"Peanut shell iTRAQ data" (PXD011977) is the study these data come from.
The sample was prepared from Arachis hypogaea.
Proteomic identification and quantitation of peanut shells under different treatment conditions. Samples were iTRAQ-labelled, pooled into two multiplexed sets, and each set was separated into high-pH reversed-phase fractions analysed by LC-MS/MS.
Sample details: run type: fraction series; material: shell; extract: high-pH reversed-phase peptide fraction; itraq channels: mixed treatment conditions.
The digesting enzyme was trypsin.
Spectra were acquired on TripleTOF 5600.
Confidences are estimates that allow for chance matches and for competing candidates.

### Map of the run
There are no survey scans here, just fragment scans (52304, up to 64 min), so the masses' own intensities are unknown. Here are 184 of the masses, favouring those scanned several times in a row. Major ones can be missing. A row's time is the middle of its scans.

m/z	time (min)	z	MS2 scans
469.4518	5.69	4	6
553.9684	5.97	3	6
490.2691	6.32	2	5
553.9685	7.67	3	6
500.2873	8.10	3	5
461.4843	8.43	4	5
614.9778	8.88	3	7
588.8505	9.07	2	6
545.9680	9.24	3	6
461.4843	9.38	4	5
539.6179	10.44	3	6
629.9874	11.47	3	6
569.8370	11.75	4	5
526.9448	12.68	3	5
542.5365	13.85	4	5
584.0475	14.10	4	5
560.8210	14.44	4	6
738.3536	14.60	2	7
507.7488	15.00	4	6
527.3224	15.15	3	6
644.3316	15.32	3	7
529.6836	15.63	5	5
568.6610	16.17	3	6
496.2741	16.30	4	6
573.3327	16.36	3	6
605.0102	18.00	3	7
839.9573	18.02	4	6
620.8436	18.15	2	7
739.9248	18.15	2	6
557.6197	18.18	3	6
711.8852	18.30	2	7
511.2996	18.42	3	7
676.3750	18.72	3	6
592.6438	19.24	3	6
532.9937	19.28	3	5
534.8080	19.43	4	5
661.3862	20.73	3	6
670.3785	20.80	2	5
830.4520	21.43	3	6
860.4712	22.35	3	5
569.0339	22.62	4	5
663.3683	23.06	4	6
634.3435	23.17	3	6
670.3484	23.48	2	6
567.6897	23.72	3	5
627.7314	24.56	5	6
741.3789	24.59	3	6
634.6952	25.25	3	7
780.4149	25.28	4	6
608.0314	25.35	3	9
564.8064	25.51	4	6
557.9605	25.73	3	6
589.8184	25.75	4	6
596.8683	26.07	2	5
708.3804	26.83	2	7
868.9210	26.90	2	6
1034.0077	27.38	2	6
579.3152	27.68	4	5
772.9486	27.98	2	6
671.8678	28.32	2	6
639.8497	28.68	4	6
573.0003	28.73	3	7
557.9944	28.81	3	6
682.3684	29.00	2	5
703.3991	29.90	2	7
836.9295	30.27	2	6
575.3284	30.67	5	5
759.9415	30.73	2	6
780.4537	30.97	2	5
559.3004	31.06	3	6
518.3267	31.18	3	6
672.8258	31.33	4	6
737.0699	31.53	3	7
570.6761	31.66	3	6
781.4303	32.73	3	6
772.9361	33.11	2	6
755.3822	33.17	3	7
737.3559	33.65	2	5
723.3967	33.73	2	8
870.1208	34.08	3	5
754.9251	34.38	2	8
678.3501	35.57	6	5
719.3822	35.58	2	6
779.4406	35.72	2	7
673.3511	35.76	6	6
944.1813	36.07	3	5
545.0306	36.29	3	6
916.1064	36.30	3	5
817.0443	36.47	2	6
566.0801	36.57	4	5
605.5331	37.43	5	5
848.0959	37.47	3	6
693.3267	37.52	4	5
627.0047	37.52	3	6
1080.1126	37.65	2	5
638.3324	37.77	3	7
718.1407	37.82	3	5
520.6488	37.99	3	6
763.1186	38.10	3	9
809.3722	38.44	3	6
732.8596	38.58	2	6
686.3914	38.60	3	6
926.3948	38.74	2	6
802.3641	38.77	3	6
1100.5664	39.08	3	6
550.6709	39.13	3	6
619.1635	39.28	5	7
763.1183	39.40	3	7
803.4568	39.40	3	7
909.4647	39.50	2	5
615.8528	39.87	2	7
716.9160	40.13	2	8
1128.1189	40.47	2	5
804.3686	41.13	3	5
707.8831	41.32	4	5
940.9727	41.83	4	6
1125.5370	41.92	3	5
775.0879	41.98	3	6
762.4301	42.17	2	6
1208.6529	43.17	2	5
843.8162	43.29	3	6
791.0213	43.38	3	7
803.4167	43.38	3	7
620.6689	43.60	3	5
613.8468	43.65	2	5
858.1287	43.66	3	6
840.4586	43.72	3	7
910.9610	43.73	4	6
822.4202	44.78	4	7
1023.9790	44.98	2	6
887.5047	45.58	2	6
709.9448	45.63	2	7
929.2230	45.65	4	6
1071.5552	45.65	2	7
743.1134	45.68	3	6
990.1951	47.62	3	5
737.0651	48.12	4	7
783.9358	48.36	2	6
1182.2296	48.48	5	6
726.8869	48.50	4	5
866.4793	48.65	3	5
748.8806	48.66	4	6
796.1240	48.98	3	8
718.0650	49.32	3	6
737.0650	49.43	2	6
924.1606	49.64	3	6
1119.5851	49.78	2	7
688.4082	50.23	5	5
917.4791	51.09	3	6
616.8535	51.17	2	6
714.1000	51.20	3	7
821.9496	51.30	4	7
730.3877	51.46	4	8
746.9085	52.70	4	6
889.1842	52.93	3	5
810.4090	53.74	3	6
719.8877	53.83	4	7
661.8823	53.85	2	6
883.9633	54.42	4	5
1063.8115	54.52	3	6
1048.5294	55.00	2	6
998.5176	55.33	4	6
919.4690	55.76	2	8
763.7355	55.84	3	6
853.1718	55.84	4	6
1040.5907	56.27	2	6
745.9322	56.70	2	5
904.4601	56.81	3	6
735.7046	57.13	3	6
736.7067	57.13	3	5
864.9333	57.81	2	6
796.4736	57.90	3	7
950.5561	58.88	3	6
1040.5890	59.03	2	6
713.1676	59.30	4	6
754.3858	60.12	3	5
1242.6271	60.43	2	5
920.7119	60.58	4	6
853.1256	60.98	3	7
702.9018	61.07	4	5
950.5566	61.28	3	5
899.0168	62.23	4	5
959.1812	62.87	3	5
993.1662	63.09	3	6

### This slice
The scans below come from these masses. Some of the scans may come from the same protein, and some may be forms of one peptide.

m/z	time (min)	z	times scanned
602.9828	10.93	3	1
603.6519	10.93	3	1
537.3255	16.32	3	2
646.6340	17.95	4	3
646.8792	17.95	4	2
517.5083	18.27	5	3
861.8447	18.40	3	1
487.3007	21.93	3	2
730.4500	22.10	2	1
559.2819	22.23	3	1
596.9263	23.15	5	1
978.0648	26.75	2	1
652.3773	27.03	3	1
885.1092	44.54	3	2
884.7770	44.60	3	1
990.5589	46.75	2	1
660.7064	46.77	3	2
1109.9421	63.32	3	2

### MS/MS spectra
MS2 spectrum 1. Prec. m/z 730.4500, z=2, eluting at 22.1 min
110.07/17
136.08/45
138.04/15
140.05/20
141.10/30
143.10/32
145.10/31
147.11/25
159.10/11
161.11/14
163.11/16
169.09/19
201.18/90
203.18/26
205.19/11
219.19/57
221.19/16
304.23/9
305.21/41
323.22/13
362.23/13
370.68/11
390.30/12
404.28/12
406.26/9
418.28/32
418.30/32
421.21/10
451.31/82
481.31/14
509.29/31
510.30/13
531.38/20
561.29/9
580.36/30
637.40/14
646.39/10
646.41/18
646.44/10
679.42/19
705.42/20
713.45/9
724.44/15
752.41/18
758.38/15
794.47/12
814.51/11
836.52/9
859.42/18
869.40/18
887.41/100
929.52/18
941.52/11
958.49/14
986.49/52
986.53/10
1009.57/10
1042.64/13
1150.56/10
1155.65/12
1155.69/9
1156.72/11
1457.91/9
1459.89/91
Peaks accounted for: 451.31 is y1; 713.45 is y3; 814.51 is y4; 929.52 is y5; 418.30 is b1; 531.38 is b2; 646.41 is b3; 1009.57 is b6; 390.30 is a1; 1459.89 is parent; 136.08 is imm. Y
Rank 1: [iTRAQ8plex]-LIDTYVK[iTRAQ8plex]
Match confidence: strong
Protein: Delta-1-pyrroline-5-carboxylate synthase (Ahy_B04g072623, A0A444ZNE3)

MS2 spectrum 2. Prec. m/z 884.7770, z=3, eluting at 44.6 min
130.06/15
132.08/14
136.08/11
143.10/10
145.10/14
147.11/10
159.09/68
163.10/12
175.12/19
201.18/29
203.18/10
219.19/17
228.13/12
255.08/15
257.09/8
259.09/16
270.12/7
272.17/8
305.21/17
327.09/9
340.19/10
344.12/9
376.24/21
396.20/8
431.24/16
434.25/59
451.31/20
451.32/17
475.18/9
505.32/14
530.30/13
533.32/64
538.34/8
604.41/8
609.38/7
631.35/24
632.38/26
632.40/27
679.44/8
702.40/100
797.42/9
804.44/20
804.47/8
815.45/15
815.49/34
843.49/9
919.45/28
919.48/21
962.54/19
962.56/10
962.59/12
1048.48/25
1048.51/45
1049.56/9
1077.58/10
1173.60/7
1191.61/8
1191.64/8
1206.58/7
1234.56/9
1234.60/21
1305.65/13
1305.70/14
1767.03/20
Peaks accounted for: 175.12 is y1; 431.24 is y3; 530.30 is y4; 631.35 is y5; 702.40 is y6; 815.49 is y7; 962.54 is y8; 1077.58 is y9; 1191.61 is y10; 1305.65 is y11; 434.25 is b1; 533.32 is b2; 632.40 is b3; 804.44 is b5; 919.48 is b6; 1048.51 is b7; 1234.60 is b8; 1173.60 is y10-H2O; 505.32 is a2; 604.41 is a3; 228.13 is int. LN; 159.09 is imm. W; 305.21 is cleaved tag
Rank 1: [iTRAQ8plex]-EVVGDDEWLNNDFIATVQQR
Match confidence: very strong
Protein: a variant or close relative of malate dehydrogenase (Ahy_B09g097821, A0A444XPX7)

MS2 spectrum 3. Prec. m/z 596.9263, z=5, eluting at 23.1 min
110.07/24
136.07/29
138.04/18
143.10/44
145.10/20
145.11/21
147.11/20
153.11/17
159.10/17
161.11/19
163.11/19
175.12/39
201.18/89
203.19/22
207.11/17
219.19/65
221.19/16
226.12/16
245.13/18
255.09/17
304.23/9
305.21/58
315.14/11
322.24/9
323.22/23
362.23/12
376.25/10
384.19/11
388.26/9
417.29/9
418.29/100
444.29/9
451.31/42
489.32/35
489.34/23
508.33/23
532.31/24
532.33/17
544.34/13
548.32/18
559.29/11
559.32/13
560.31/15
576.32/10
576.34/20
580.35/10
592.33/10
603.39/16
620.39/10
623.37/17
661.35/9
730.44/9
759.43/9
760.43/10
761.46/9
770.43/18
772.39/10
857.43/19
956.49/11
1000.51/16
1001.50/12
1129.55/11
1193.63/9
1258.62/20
Peaks accounted for: 451.31 is y1; 508.33 is y2; 623.37 is y3; 770.43 is y4; 956.49 is y6; 418.29 is b1; 489.32 is b2; 759.43 is b5-H2O; 305.21 is cleaved tag
Rank 1: [iTRAQ8plex]-LANSSFSDLQK[iTRAQ8plex]PQGEFDGK[iTRAQ8plex]
Match confidence: strong
Protein: Delta-1-pyrroline-5-carboxylate synthase (Ahy_B04g072623, A0A444ZNE3)

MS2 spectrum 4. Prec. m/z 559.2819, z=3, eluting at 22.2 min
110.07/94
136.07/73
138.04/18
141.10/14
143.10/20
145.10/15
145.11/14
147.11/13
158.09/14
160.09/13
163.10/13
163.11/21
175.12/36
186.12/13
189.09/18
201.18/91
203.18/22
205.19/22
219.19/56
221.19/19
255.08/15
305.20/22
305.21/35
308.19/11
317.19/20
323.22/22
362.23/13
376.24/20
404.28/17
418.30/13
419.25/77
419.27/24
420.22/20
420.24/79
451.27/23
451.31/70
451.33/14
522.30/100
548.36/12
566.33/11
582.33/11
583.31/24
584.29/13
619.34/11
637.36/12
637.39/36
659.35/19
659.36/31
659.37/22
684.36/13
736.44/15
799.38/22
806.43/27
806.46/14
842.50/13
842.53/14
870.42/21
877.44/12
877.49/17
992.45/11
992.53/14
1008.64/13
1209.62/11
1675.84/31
Peaks accounted for: 175.12 is y1; 451.27 is y3; 522.30 is y4; 659.37 is y5; 806.43 is y6; 877.49 is y7; 420.24 is b1; 583.31 is b2; 684.36 is b3; 799.38 is b4; 870.42 is b5; 158.09 is y1-NH3; 1675.84 is parent; 110.07 is imm. H; 136.07 is imm. Y
Rank 1: [iTRAQ8plex]-N[Deamidated]YTN[Deamidated]AFHALYR
Match confidence: very strong
Protein: Mitochondrial dicarboxylate/tricarboxylate transporter DTC (Ahy_B10g106520, A0A444XBQ4)

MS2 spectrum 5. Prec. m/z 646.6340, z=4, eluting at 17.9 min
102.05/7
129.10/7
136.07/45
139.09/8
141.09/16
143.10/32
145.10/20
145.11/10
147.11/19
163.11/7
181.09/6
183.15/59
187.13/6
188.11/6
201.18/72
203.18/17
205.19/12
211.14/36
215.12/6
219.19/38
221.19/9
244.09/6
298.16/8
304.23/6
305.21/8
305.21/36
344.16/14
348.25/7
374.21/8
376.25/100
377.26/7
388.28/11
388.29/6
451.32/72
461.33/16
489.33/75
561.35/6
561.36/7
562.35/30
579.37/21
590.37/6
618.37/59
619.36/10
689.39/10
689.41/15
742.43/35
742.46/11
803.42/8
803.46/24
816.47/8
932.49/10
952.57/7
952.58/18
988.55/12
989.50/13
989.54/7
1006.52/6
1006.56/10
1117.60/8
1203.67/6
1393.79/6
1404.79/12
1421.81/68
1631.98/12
Peaks accounted for: 451.32 is y1; 579.37 is y2; 742.43 is y3; 952.58 is y5; 376.25 is b1; 489.33 is b2; 618.37 is b3; 689.41 is b4; 803.46 is b5; 932.49 is b6; 989.54 is b7; 1421.81 is b8; 1631.98 is b10; 816.47 is b10++; 561.36 is y2-H2O; 562.35 is y2-NH3; 1404.79 is b8-NH3; 348.25 is a1; 461.33 is a2; 590.37 is a3; 183.15 is int. PL-CO; 211.14 is int. PL; 244.09 is int. NE; 102.05 is imm. E; 136.07 is imm. Y; 305.21 is cleaved tag
Rank 1: [iTRAQ8plex]-AIEANEGK[iTRAQ8plex]PLPLYQK[iTRAQ8plex]
Match confidence: very strong
Protein: Mitochondrial dicarboxylate/tricarboxylate transporter DTC (Ahy_B10g106520, A0A444XBQ4)

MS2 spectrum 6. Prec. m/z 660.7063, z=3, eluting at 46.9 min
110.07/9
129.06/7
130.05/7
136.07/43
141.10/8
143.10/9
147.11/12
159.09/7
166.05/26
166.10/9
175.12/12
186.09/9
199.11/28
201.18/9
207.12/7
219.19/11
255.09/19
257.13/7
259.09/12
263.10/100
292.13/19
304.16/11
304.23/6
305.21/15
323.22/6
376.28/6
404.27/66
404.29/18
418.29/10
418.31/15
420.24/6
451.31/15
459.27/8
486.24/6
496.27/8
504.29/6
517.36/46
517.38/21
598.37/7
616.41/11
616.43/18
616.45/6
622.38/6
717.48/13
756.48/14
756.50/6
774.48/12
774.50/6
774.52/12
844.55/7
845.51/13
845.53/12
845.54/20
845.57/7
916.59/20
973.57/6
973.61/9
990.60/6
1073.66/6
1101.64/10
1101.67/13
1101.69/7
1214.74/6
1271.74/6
Peaks accounted for: 166.05 is y1; 263.10 is y2; 404.29 is b1; 517.36 is b2; 616.43 is b3; 717.48 is b4; 774.50 is b5; 845.54 is b6; 916.59 is b7; 973.61 is b8; 1101.67 is b9; 1214.74 is b10; 1271.74 is b11; 199.11 is y2-CH4SO; 756.50 is b5-H2O; 376.28 is a1; 1073.66 is a9; 292.13 is int. GYA; 136.07 is imm. Y; 305.21 is cleaved tag
Rank 1: [iTRAQ8plex]-VLVTGAAGQIGYALVPM[Oxidation]
Match confidence: very strong
Protein: malate dehydrogenase (Ahy_B09g097821, A0A444XPX7)

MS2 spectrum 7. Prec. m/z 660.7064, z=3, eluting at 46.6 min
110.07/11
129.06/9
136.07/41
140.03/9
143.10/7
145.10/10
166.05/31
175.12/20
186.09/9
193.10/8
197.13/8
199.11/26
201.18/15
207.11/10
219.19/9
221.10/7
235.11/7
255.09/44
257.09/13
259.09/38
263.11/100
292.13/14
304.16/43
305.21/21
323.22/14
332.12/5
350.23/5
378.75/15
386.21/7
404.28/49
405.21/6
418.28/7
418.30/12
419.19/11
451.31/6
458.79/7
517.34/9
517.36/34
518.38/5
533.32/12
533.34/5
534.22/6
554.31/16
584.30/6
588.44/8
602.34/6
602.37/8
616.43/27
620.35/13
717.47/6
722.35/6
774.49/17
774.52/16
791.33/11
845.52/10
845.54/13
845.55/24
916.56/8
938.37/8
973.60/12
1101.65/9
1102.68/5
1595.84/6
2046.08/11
Same precursor as scan 6 and at about the same time. Shared peaks include that scan's b3, b4, b5, b6, b8, b9, y1 and y2.
Peaks accounted for: 166.05 is y1; 263.11 is y2; 404.28 is b1; 517.36 is b2; 616.43 is b3; 717.47 is b4; 774.49 is b5; 845.54 is b6; 916.56 is b7; 973.60 is b8; 1101.65 is b9; 199.11 is y2-CH4SO; 588.44 is a3; 292.13 is int. GYA; 136.07 is imm. Y
Rank 1: [iTRAQ8plex]-VLVTGAAGQIGYALVPM[Oxidation]
Match confidence: very strong
Protein: malate dehydrogenase (Ahy_B09g097821, A0A444XPX7)

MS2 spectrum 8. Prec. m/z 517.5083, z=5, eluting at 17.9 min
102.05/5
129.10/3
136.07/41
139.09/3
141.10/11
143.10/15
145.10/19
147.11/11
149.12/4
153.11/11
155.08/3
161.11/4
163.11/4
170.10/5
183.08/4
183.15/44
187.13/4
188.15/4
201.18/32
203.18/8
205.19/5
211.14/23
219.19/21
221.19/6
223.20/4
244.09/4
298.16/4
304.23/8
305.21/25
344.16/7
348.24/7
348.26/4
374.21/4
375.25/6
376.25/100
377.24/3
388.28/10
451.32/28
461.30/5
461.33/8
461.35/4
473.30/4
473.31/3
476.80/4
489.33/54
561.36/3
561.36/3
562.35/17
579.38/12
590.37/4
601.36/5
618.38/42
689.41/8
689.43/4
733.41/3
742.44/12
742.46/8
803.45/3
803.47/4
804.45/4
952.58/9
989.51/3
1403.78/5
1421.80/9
Same neutral mass as scan 5, in a different charge state and at about the same time. Recurring here: that scan's b3, b4, b5, b8, y1, y2, y3 and y5.
Peaks accounted for: 451.32 is y1; 579.38 is y2; 742.44 is y3; 952.58 is y5; 476.80 is y5++; 376.25 is b1; 489.33 is b2; 618.38 is b3; 689.41 is b4; 803.45 is b5; 989.51 is b7; 1421.80 is b8; 561.36 is y2-H2O; 562.35 is y2-NH3; 1403.78 is b8-H2O; 348.26 is a1; 461.33 is a2; 590.37 is a3; 183.15 is int. PL-CO; 211.14 is int. PL; 244.09 is int. NE; 733.41 is int. NEGK[iTRAQ8plex]; 102.05 is imm. E; 136.07 is imm. Y; 305.21 is cleaved tag
Rank 1: [iTRAQ8plex]-AIEANEGK[iTRAQ8plex]PLPLYQK[iTRAQ8plex]
Match confidence: very strong
Protein: Mitochondrial dicarboxylate/tricarboxylate transporter DTC (Ahy_B10g106520, A0A444XBQ4)

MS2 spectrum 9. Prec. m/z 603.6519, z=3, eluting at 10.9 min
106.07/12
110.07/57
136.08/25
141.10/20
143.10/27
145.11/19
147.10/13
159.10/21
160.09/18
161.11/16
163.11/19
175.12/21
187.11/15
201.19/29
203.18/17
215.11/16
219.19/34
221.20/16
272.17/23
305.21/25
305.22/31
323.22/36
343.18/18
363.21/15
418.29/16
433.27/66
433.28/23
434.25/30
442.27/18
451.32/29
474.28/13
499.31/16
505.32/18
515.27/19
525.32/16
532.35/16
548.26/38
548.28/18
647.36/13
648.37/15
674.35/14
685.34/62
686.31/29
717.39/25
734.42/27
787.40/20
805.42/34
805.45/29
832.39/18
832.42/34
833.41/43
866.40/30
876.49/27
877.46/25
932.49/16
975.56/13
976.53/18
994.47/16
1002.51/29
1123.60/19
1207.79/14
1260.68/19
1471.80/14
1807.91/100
Peaks accounted for: 175.12 is y1; 548.28 is y5; 685.34 is y6; 832.39 is y7; 1002.51 is y9; 433.27 is b1; 532.35 is b2; 647.36 is b3; 805.45 is b5; 876.49 is b6; 975.56 is b7; 717.39 is b4-NH3; 110.07 is imm. H; 305.22 is cleaved tag; 648.37 is b3 iso1
Rank 1: [iTRAQ8plex]-QVDSAAVFHNASTR isolated at M+2
Match confidence: very strong
Protein: Delta-1-pyrroline-5-carboxylate synthase (Ahy_B04g072623, A0A444ZNE3)

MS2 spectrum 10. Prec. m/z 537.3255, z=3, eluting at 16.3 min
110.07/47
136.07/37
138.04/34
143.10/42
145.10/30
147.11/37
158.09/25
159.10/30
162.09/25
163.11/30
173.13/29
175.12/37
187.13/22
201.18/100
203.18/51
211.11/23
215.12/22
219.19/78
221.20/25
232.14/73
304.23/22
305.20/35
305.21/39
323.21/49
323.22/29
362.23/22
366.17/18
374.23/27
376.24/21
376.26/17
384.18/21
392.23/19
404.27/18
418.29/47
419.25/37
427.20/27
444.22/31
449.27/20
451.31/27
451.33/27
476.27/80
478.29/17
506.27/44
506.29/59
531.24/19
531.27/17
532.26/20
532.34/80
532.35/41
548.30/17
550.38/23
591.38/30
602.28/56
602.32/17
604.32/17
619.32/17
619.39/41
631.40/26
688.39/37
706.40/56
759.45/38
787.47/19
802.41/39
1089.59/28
Peaks accounted for: 451.33 is y1; 550.38 is y2; 418.29 is b1; 532.34 is b2; 631.40 is b3; 759.45 is b4; 305.21 is cleaved tag
Rank 1: [iTRAQ8plex]-LNVQVSDVK[iTRAQ8plex]
Match confidence: strong
Protein: malate dehydrogenase (Ahy_B09g097821, A0A444XPX7)

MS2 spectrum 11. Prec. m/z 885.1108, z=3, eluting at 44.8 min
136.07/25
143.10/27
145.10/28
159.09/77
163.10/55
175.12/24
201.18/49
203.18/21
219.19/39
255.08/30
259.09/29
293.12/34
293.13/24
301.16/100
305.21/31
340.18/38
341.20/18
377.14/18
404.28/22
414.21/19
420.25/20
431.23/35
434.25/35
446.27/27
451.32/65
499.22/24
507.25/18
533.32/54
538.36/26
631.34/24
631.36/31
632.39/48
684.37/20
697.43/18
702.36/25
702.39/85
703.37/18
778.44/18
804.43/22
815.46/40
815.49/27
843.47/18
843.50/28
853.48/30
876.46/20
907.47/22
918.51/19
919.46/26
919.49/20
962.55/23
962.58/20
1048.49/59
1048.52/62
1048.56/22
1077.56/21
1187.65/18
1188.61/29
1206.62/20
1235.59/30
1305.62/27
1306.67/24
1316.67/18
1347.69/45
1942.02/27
Peaks accounted for: 175.12 is y1; 431.23 is y3; 631.36 is y5; 702.39 is y6; 815.46 is y7; 962.55 is y8; 1077.56 is y9; 434.25 is b1; 533.32 is b2; 632.39 is b3; 804.43 is b5; 919.46 is b6; 1048.52 is b7; 1347.69 is b9; 414.21 is y3-NH3; 684.37 is y6-H2O; 159.09 is imm. W
Rank 1: [iTRAQ8plex]-EVVGDDEWLNNDFIATVQQR isolated at M+1
Match confidence: strong
Protein: a variant or close relative of malate dehydrogenase (Ahy_B09g097821, A0A444XPX7)

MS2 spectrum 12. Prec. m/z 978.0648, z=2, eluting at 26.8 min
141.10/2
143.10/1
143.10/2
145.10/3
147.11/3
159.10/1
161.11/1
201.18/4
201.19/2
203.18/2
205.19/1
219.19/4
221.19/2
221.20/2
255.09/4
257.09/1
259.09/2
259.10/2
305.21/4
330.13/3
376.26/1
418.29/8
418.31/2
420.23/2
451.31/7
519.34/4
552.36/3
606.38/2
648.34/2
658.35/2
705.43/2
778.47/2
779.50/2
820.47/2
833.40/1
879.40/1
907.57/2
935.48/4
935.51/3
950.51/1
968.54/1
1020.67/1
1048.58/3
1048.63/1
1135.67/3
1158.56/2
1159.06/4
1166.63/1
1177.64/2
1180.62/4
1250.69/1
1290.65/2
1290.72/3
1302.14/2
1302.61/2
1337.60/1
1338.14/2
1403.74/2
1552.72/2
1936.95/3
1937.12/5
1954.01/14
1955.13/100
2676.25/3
Peaks accounted for: 451.31 is y1; 552.36 is y2; 779.50 is y4; 1135.67 is y7; 1250.69 is y8; 418.29 is b1; 519.34 is b2; 606.38 is b3; 705.43 is b4; 820.47 is b5; 935.51 is b6; 1048.58 is b7; 1403.74 is b10; 1955.13 is parent
Rank 1: [iTRAQ8plex]-LTSVDDIQNLTK[iTRAQ8plex]
Match confidence: very strong
Protein: DYW domain-containing protein (Ahy_A10g049680, A0A445B7P4)

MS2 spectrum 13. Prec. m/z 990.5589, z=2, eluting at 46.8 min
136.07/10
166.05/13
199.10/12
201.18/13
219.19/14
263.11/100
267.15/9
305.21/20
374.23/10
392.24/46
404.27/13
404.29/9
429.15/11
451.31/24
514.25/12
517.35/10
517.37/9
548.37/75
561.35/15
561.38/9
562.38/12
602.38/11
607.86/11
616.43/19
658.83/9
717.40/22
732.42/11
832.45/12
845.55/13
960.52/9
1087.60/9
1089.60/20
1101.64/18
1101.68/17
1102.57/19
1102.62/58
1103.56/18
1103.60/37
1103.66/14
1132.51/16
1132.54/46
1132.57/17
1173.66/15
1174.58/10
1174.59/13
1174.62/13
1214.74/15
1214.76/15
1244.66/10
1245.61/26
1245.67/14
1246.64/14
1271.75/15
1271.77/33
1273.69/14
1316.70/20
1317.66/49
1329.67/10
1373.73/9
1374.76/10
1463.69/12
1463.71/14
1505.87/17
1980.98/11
Same neutral mass as scan 7, in a different charge state and at about the same time. The peaks in common include scan 7's b1, b2, b3, b6, b9, y1 and y2.
Peaks accounted for: 166.05 is y1; 263.11 is y2; 404.29 is b1; 517.37 is b2; 616.43 is b3; 845.55 is b6; 1101.64 is b9; 1214.74 is b10; 1271.77 is b11; 1505.87 is b13; 136.07 is imm. Y
Rank 1: [iTRAQ8plex]-VLVTGAAGQIGYALVPM[Oxidation]
Match confidence: very strong
Protein: malate dehydrogenase (Ahy_B09g097821, A0A444XPX7)

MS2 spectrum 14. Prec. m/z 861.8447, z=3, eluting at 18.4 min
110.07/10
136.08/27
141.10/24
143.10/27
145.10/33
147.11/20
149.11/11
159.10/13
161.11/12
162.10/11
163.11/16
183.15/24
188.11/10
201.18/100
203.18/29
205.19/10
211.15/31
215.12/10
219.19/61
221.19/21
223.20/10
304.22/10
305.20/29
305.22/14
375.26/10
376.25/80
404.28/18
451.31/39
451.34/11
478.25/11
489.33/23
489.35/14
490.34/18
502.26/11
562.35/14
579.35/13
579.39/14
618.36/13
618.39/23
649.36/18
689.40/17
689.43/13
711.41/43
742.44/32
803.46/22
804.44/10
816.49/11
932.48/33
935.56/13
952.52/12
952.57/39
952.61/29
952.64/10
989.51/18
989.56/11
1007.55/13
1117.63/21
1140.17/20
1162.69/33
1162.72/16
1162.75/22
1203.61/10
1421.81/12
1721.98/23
The same neutral mass as scan 5, in a different charge state and at about the same time. Shared peaks include scan 5's b2, b4, b5, b6, b8, y1, y3 and y5.
Peaks accounted for: 451.31 is y1; 742.44 is y3; 952.57 is y5; 1162.72 is y7; 376.25 is b1; 489.33 is b2; 618.39 is b3; 689.40 is b4; 803.46 is b5; 932.48 is b6; 989.51 is b7; 1421.81 is b8; 711.41 is b8++; 816.49 is b10++; 562.35 is y2-NH3; 935.56 is y5-NH3; 502.26 is int. PLYQ; 136.08 is imm. Y
Rank 1: [iTRAQ8plex]-AIEANEGK[iTRAQ8plex]PLPLYQK[iTRAQ8plex]
Match confidence: very strong
Protein: Mitochondrial dicarboxylate/tricarboxylate transporter DTC (Ahy_B10g106520, A0A444XBQ4)

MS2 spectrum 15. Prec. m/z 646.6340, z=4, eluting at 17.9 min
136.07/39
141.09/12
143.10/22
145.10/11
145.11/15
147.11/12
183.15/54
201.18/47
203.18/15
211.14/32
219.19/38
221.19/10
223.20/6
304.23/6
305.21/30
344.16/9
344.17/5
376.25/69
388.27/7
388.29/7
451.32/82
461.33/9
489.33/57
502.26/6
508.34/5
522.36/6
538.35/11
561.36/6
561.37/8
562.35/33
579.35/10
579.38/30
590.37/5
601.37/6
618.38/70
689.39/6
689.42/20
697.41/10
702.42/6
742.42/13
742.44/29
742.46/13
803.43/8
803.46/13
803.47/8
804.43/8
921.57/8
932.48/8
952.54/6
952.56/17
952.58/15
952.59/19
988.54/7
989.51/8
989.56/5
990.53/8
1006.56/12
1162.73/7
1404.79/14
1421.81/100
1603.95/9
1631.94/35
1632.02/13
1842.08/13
Same precursor as scan 5 and at about the same time. Recurring here: scan 5's b4, b5, b6, b8, y1, y2, y3 and y5.
Peaks accounted for: 451.32 is y1; 579.38 is y2; 742.44 is y3; 952.58 is y5; 1162.73 is y7; 376.25 is b1; 489.33 is b2; 618.38 is b3; 689.42 is b4; 803.46 is b5; 932.48 is b6; 989.51 is b7; 1421.81 is b8; 1631.94 is b10; 1842.08 is b12; 561.37 is y2-H2O; 562.35 is y2-NH3; 1404.79 is b8-NH3; 702.42 is b8-H2O++; 461.33 is a2; 1603.95 is a10; 183.15 is int. PL-CO; 211.14 is int. PL; 502.26 is int. PLYQ; 136.07 is imm. Y; 305.21 is cleaved tag
Rank 1: [iTRAQ8plex]-AIEANEGK[iTRAQ8plex]PLPLYQK[iTRAQ8plex]
Match confidence: very strong
Protein: Mitochondrial dicarboxylate/tricarboxylate transporter DTC (Ahy_B10g106520, A0A444XBQ4)

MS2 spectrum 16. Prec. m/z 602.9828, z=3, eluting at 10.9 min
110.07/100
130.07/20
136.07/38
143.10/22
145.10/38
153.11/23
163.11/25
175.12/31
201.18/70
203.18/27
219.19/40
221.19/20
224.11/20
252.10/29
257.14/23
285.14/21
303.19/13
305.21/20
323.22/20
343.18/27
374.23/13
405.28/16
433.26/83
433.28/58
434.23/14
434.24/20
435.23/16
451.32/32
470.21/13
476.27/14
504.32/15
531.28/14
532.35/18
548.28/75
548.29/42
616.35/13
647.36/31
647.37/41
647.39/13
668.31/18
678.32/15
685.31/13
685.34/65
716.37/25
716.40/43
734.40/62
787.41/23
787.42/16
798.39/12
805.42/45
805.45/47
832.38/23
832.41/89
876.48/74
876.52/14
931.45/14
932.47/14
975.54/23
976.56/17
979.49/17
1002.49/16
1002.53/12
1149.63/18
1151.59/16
Peaks accounted for: 175.12 is y1; 434.24 is y4; 548.28 is y5; 685.34 is y6; 343.18 is y6++; 832.41 is y7; 1002.53 is y9; 433.28 is b1; 532.35 is b2; 647.37 is b3; 734.40 is b4; 805.42 is b5; 876.48 is b6; 975.54 is b7; 668.31 is y6-NH3; 716.40 is b4-H2O; 787.42 is b5-H2O; 405.28 is a1; 257.14 is int. FH-CO; 285.14 is int. FH; 110.07 is imm. H
Rank 1: [iTRAQ8plex]-QVDSAAVFHNASTR
Match confidence: very strong
Protein: Delta-1-pyrroline-5-carboxylate synthase (Ahy_B04g072623, A0A444ZNE3)

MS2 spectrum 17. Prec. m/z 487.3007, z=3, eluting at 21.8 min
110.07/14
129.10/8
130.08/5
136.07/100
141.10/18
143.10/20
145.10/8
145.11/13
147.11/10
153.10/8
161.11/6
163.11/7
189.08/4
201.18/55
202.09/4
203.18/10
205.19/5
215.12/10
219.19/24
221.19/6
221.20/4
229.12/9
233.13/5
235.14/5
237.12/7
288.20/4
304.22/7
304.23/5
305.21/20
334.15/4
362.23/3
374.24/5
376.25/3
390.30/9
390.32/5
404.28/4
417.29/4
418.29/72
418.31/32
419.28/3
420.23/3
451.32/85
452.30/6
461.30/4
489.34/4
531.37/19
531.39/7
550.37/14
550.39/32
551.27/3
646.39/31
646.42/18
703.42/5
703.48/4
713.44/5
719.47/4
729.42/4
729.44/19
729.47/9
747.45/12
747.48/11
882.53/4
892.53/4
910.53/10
Same neutral mass as scan 1, in a different charge state and at about the same time. The peaks in common include that scan's b1, b2, b3, y1 and y3.
Peaks accounted for: 451.32 is y1; 550.39 is y2; 713.44 is y3; 418.29 is b1; 531.37 is b2; 646.42 is b3; 747.45 is b4; 910.53 is b5; 729.44 is b4-H2O; 390.30 is a1; 229.12 is int. ID; 136.07 is imm. Y; 305.21 is cleaved tag
Rank 1: [iTRAQ8plex]-LIDTYVK[iTRAQ8plex]
Match confidence: very strong
Protein: Delta-1-pyrroline-5-carboxylate synthase (Ahy_B04g072623, A0A444ZNE3)

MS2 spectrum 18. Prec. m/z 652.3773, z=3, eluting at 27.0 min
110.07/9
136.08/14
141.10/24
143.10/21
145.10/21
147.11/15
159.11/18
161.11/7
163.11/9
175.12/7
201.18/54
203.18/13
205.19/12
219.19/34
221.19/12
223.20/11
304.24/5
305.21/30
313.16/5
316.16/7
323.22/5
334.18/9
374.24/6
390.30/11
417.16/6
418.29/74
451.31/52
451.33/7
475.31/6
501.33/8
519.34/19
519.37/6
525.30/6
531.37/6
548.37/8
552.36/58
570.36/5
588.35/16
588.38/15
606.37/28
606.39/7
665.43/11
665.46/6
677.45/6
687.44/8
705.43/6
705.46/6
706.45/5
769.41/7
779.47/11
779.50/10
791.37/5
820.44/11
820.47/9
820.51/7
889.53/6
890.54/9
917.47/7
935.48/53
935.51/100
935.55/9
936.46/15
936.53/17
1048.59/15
Same neutral mass as scan 12, at another charge and at about the same time. Shared peaks include scan 12's b3, b4, b5, b6, b7, y1, y2 and y4.
Peaks accounted for: 451.31 is y1; 552.36 is y2; 665.46 is y3; 779.50 is y4; 769.41 is y11++; 418.29 is b1; 519.34 is b2; 606.37 is b3; 705.43 is b4; 820.47 is b5; 935.51 is b6; 1048.59 is b7; 889.53 is y5-H2O; 501.33 is b2-H2O; 588.35 is b3-H2O; 687.44 is b4-H2O; 917.47 is b6-H2O; 390.30 is a1; 417.16 is int. SVDD; 305.21 is cleaved tag
Rank 1: [iTRAQ8plex]-LTSVDDIQNLTK[iTRAQ8plex]
Match confidence: very strong
Protein: DYW domain-containing protein (Ahy_A10g049680, A0A445B7P4)

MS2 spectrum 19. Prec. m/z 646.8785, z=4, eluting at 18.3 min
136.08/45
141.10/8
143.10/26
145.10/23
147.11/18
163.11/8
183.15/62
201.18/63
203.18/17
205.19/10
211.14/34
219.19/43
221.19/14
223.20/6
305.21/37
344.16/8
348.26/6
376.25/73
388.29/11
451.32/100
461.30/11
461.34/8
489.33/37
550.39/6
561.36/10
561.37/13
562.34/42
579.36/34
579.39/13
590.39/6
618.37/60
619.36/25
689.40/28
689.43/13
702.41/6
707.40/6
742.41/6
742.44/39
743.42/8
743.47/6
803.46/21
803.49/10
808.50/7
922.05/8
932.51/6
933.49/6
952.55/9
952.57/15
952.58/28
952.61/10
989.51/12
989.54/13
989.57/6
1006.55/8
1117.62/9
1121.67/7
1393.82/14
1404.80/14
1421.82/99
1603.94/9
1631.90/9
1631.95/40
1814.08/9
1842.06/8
Peaks accounted for: 451.32 is y1; 742.44 is y3; 952.58 is y5; 376.25 is b1; 489.33 is b2; 618.37 is b3; 803.46 is b5; 932.51 is b6; 989.51 is b7; 1421.82 is b8; 1631.95 is b10; 1842.06 is b12; 561.36 is y2-H2O; 562.34 is y2-NH3; 1404.80 is b8-NH3; 702.41 is b8-H2O++; 348.26 is a1; 461.34 is a2; 590.39 is a3; 1393.82 is a8; 1814.08 is a12; 183.15 is int. PL-CO; 211.14 is int. PL; 136.08 is imm. Y; 305.21 is cleaved tag
Rank 1: [iTRAQ8plex]-AIEANEGK[iTRAQ8plex]PLPLYQK[iTRAQ8plex] isolated at M+1
Match confidence: strong
Protein: Mitochondrial dicarboxylate/tricarboxylate transporter DTC (Ahy_B10g106520, A0A444XBQ4)

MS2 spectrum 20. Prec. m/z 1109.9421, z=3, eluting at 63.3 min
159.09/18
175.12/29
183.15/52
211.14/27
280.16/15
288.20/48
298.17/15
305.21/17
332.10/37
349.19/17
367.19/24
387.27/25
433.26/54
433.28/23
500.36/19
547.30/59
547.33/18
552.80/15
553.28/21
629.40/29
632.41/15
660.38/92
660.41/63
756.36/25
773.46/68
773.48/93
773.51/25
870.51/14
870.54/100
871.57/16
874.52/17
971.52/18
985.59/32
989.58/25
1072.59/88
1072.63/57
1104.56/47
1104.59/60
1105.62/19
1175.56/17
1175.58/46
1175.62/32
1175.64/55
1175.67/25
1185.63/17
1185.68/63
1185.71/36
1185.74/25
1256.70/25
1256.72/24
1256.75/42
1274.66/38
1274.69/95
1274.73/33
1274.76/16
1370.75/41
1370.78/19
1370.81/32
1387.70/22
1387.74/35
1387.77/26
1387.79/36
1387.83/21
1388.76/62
Peaks accounted for: 175.12 is y1; 288.20 is y2; 387.27 is y3; 500.36 is y4; 629.40 is y5; 870.54 is y7; 1072.59 is y9; 1185.68 is y10; 1256.72 is y11; 1370.75 is y12; 433.26 is b1; 773.48 is b4; 874.52 is b5; 989.58 is b6; 1104.59 is b7; 1175.62 is b8; 1274.69 is b9; 1387.77 is b10; 1256.70 is b9-H2O; 632.41 is a3; 298.17 is int. PLS
Rank 1: [iTRAQ8plex]-QNLITDDAVLPLSSWNALSDLQELVLR
Match confidence: very strong
Protein: DYW domain-containing protein (Ahy_A10g049680, A0A445B7P4)

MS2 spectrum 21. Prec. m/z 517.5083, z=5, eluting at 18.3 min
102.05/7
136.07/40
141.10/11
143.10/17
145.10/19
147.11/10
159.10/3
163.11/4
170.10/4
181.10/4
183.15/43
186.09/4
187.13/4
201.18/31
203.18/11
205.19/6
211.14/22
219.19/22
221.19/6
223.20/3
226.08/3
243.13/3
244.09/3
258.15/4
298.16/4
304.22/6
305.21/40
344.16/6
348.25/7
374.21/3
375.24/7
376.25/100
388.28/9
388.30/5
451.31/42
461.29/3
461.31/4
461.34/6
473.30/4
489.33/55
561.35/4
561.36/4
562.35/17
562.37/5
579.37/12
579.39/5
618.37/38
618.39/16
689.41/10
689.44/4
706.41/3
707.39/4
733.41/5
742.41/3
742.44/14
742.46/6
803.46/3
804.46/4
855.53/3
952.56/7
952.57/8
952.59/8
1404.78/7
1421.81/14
Same precursor as scan 8 and at about the same time. Shared peaks include scan 8's b3, b4, b5, b8, y1, y2, y3 and y5.
Peaks accounted for: 451.31 is y1; 579.37 is y2; 742.44 is y3; 855.53 is y4; 952.57 is y5; 376.25 is b1; 489.33 is b2; 618.37 is b3; 689.41 is b4; 803.46 is b5; 1421.81 is b8; 562.35 is y2-NH3; 1404.78 is b8-NH3; 348.25 is a1; 461.34 is a2; 183.15 is int. PL-CO; 186.09 is int. AN; 211.14 is int. PL; 226.08 is int. NE-H2O; 243.13 is int. IE; 244.09 is int. NE; 374.21 is int. PLY; 733.41 is int. NEGK[iTRAQ8plex]; 102.05 is imm. E; 136.07 is imm. Y; 305.21 is cleaved tag
Rank 1: [iTRAQ8plex]-AIEANEGK[iTRAQ8plex]PLPLYQK[iTRAQ8plex]
Match confidence: very strong
Protein: Mitochondrial dicarboxylate/tricarboxylate transporter DTC (Ahy_B10g106520, A0A444XBQ4)

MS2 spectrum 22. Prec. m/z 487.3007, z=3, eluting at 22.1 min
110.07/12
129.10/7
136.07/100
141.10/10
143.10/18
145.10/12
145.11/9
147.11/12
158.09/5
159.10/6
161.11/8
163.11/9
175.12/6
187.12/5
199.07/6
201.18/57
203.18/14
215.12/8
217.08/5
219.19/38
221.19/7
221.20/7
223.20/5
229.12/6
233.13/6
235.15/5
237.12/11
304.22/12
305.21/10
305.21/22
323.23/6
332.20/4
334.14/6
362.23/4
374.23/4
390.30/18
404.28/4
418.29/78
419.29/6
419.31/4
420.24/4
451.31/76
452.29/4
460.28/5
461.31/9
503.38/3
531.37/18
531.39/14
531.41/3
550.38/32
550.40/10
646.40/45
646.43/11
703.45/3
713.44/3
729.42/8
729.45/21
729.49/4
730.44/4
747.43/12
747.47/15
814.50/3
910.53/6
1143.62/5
The same precursor as scan 17 and at about the same time. Recurring here: scan 17's b1, b4, b5, y1, y2 and y3.
Peaks accounted for: 451.31 is y1; 550.38 is y2; 713.44 is y3; 814.50 is y4; 418.29 is b1; 531.39 is b2; 646.40 is b3; 747.47 is b4; 910.53 is b5; 729.45 is b4-H2O; 390.30 is a1; 503.38 is a2; 199.07 is int. DT-H2O; 217.08 is int. DT; 229.12 is int. ID; 136.07 is imm. Y; 305.21 is cleaved tag
Rank 1: [iTRAQ8plex]-LIDTYVK[iTRAQ8plex]
Match confidence: very strong
Protein: Delta-1-pyrroline-5-carboxylate synthase (Ahy_B04g072623, A0A444ZNE3)

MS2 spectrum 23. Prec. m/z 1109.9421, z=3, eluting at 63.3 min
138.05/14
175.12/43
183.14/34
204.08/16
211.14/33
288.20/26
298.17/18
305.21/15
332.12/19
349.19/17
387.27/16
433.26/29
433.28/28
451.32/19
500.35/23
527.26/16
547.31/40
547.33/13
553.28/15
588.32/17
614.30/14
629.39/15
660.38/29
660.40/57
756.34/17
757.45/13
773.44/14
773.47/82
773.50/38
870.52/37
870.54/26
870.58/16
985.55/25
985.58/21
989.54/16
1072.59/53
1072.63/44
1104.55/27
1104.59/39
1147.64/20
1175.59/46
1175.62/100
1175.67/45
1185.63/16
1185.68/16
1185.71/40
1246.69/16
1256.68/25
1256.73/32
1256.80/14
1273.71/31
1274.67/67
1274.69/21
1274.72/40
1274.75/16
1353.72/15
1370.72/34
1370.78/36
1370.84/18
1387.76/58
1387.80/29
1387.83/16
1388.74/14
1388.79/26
Same precursor as scan 20 and at about the same time. Shared peaks include that scan's y2, y3, y4, y5, y7, y9, y10 and y11.
Peaks accounted for: 175.12 is y1; 288.20 is y2; 387.27 is y3; 500.35 is y4; 629.39 is y5; 757.45 is y6; 870.54 is y7; 985.58 is y8; 1072.59 is y9; 1185.68 is y10; 1256.73 is y11; 1370.78 is y12; 433.28 is b1; 547.31 is b2; 660.40 is b3; 773.47 is b4; 989.54 is b6; 1104.59 is b7; 1175.62 is b8; 1274.69 is b9; 1387.76 is b10; 1353.72 is y12-NH3; 1256.68 is b9-H2O; 1370.72 is b10-NH3; 1246.69 is a9; 211.14 is int. LP
Rank 1: [iTRAQ8plex]-QNLITDDAVLPLSSWNALSDLQELVLR
Match confidence: very strong
Protein: DYW domain-containing protein (Ahy_A10g049680, A0A445B7P4)

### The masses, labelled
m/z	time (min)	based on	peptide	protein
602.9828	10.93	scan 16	[iTRAQ8plex]-QVDSAAVFHNASTR	Delta-1-pyrroline-5-carboxylate synthase (A0A444ZNE3)
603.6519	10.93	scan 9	[iTRAQ8plex]-QVDSAAVFHNASTR isolated at M+2	Delta-1-pyrroline-5-carboxylate synthase (A0A444ZNE3)
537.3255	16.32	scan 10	[iTRAQ8plex]-LNVQVSDVK[iTRAQ8plex]	malate dehydrogenase (A0A444XPX7)
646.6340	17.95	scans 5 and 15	[iTRAQ8plex]-AIEANEGK[iTRAQ8plex]PLPLYQK[iTRAQ8plex]	Mitochondrial dicarboxylate/tricarboxylate transporter DTC (A0A444XBQ4)
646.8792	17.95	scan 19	[iTRAQ8plex]-AIEANEGK[iTRAQ8plex]PLPLYQK[iTRAQ8plex] isolated at M+1	Mitochondrial dicarboxylate/tricarboxylate transporter DTC (A0A444XBQ4)
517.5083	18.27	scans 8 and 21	[iTRAQ8plex]-AIEANEGK[iTRAQ8plex]PLPLYQK[iTRAQ8plex]	Mitochondrial dicarboxylate/tricarboxylate transporter DTC (A0A444XBQ4)
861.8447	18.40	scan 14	[iTRAQ8plex]-AIEANEGK[iTRAQ8plex]PLPLYQK[iTRAQ8plex]	Mitochondrial dicarboxylate/tricarboxylate transporter DTC (A0A444XBQ4)
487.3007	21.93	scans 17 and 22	[iTRAQ8plex]-LIDTYVK[iTRAQ8plex]	Delta-1-pyrroline-5-carboxylate synthase (A0A444ZNE3)
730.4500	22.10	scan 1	[iTRAQ8plex]-LIDTYVK[iTRAQ8plex]	Delta-1-pyrroline-5-carboxylate synthase (A0A444ZNE3)
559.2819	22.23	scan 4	[iTRAQ8plex]-N[Deamidated]YTN[Deamidated]AFHALYR	Mitochondrial dicarboxylate/tricarboxylate transporter DTC (A0A444XBQ4)
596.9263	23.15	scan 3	[iTRAQ8plex]-LANSSFSDLQK[iTRAQ8plex]PQGEFDGK[iTRAQ8plex]	Delta-1-pyrroline-5-carboxylate synthase (A0A444ZNE3)
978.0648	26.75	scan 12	[iTRAQ8plex]-LTSVDDIQNLTK[iTRAQ8plex]	DYW domain-containing protein (A0A445B7P4)
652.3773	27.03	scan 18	[iTRAQ8plex]-LTSVDDIQNLTK[iTRAQ8plex]	DYW domain-containing protein (A0A445B7P4)
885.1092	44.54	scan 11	[iTRAQ8plex]-EVVGDDEWLNNDFIATVQQR isolated at M+1	a variant or close relative of malate dehydrogenase (A0A444XPX7)
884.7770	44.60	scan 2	[iTRAQ8plex]-EVVGDDEWLNNDFIATVQQR	a variant or close relative of malate dehydrogenase (A0A444XPX7)
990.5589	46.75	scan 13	[iTRAQ8plex]-VLVTGAAGQIGYALVPM[Oxidation]	malate dehydrogenase (A0A444XPX7)
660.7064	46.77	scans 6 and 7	[iTRAQ8plex]-VLVTGAAGQIGYALVPM[Oxidation]	malate dehydrogenase (A0A444XPX7)
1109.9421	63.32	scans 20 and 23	[iTRAQ8plex]-QNLITDDAVLPLSSWNALSDLQELVLR	DYW domain-containing protein (A0A445B7P4)

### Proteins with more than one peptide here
- Scans 1, 3, 9, 16, 17 and 22: 3 peptides of Delta-1-pyrroline-5-carboxylate synthase (Ahy_B04g072623, A0A444ZNE3). These scans cover residues 113-131, 251-257 and 680-693 of its 755 residues.
- Scans 2, 6, 7, 10, 11 and 13: 3 peptides of malate dehydrogenase (Ahy_B09g097821, A0A444XPX7) or of its close relatives.
- Scans 4, 5, 8, 14, 15, 19 and 21: 2 peptides of Mitochondrial dicarboxylate/tricarboxylate transporter DTC (Ahy_B10g106520, A0A444XBQ4). These scans cover residues 98-112 and 150-160 of its 302 residues.
- Scans 12, 18, 20 and 23: 2 peptides of DYW domain-containing protein (Ahy_A10g049680, A0A445B7P4). These scans cover residues 702-728 and 886-897 of its 1612 residues.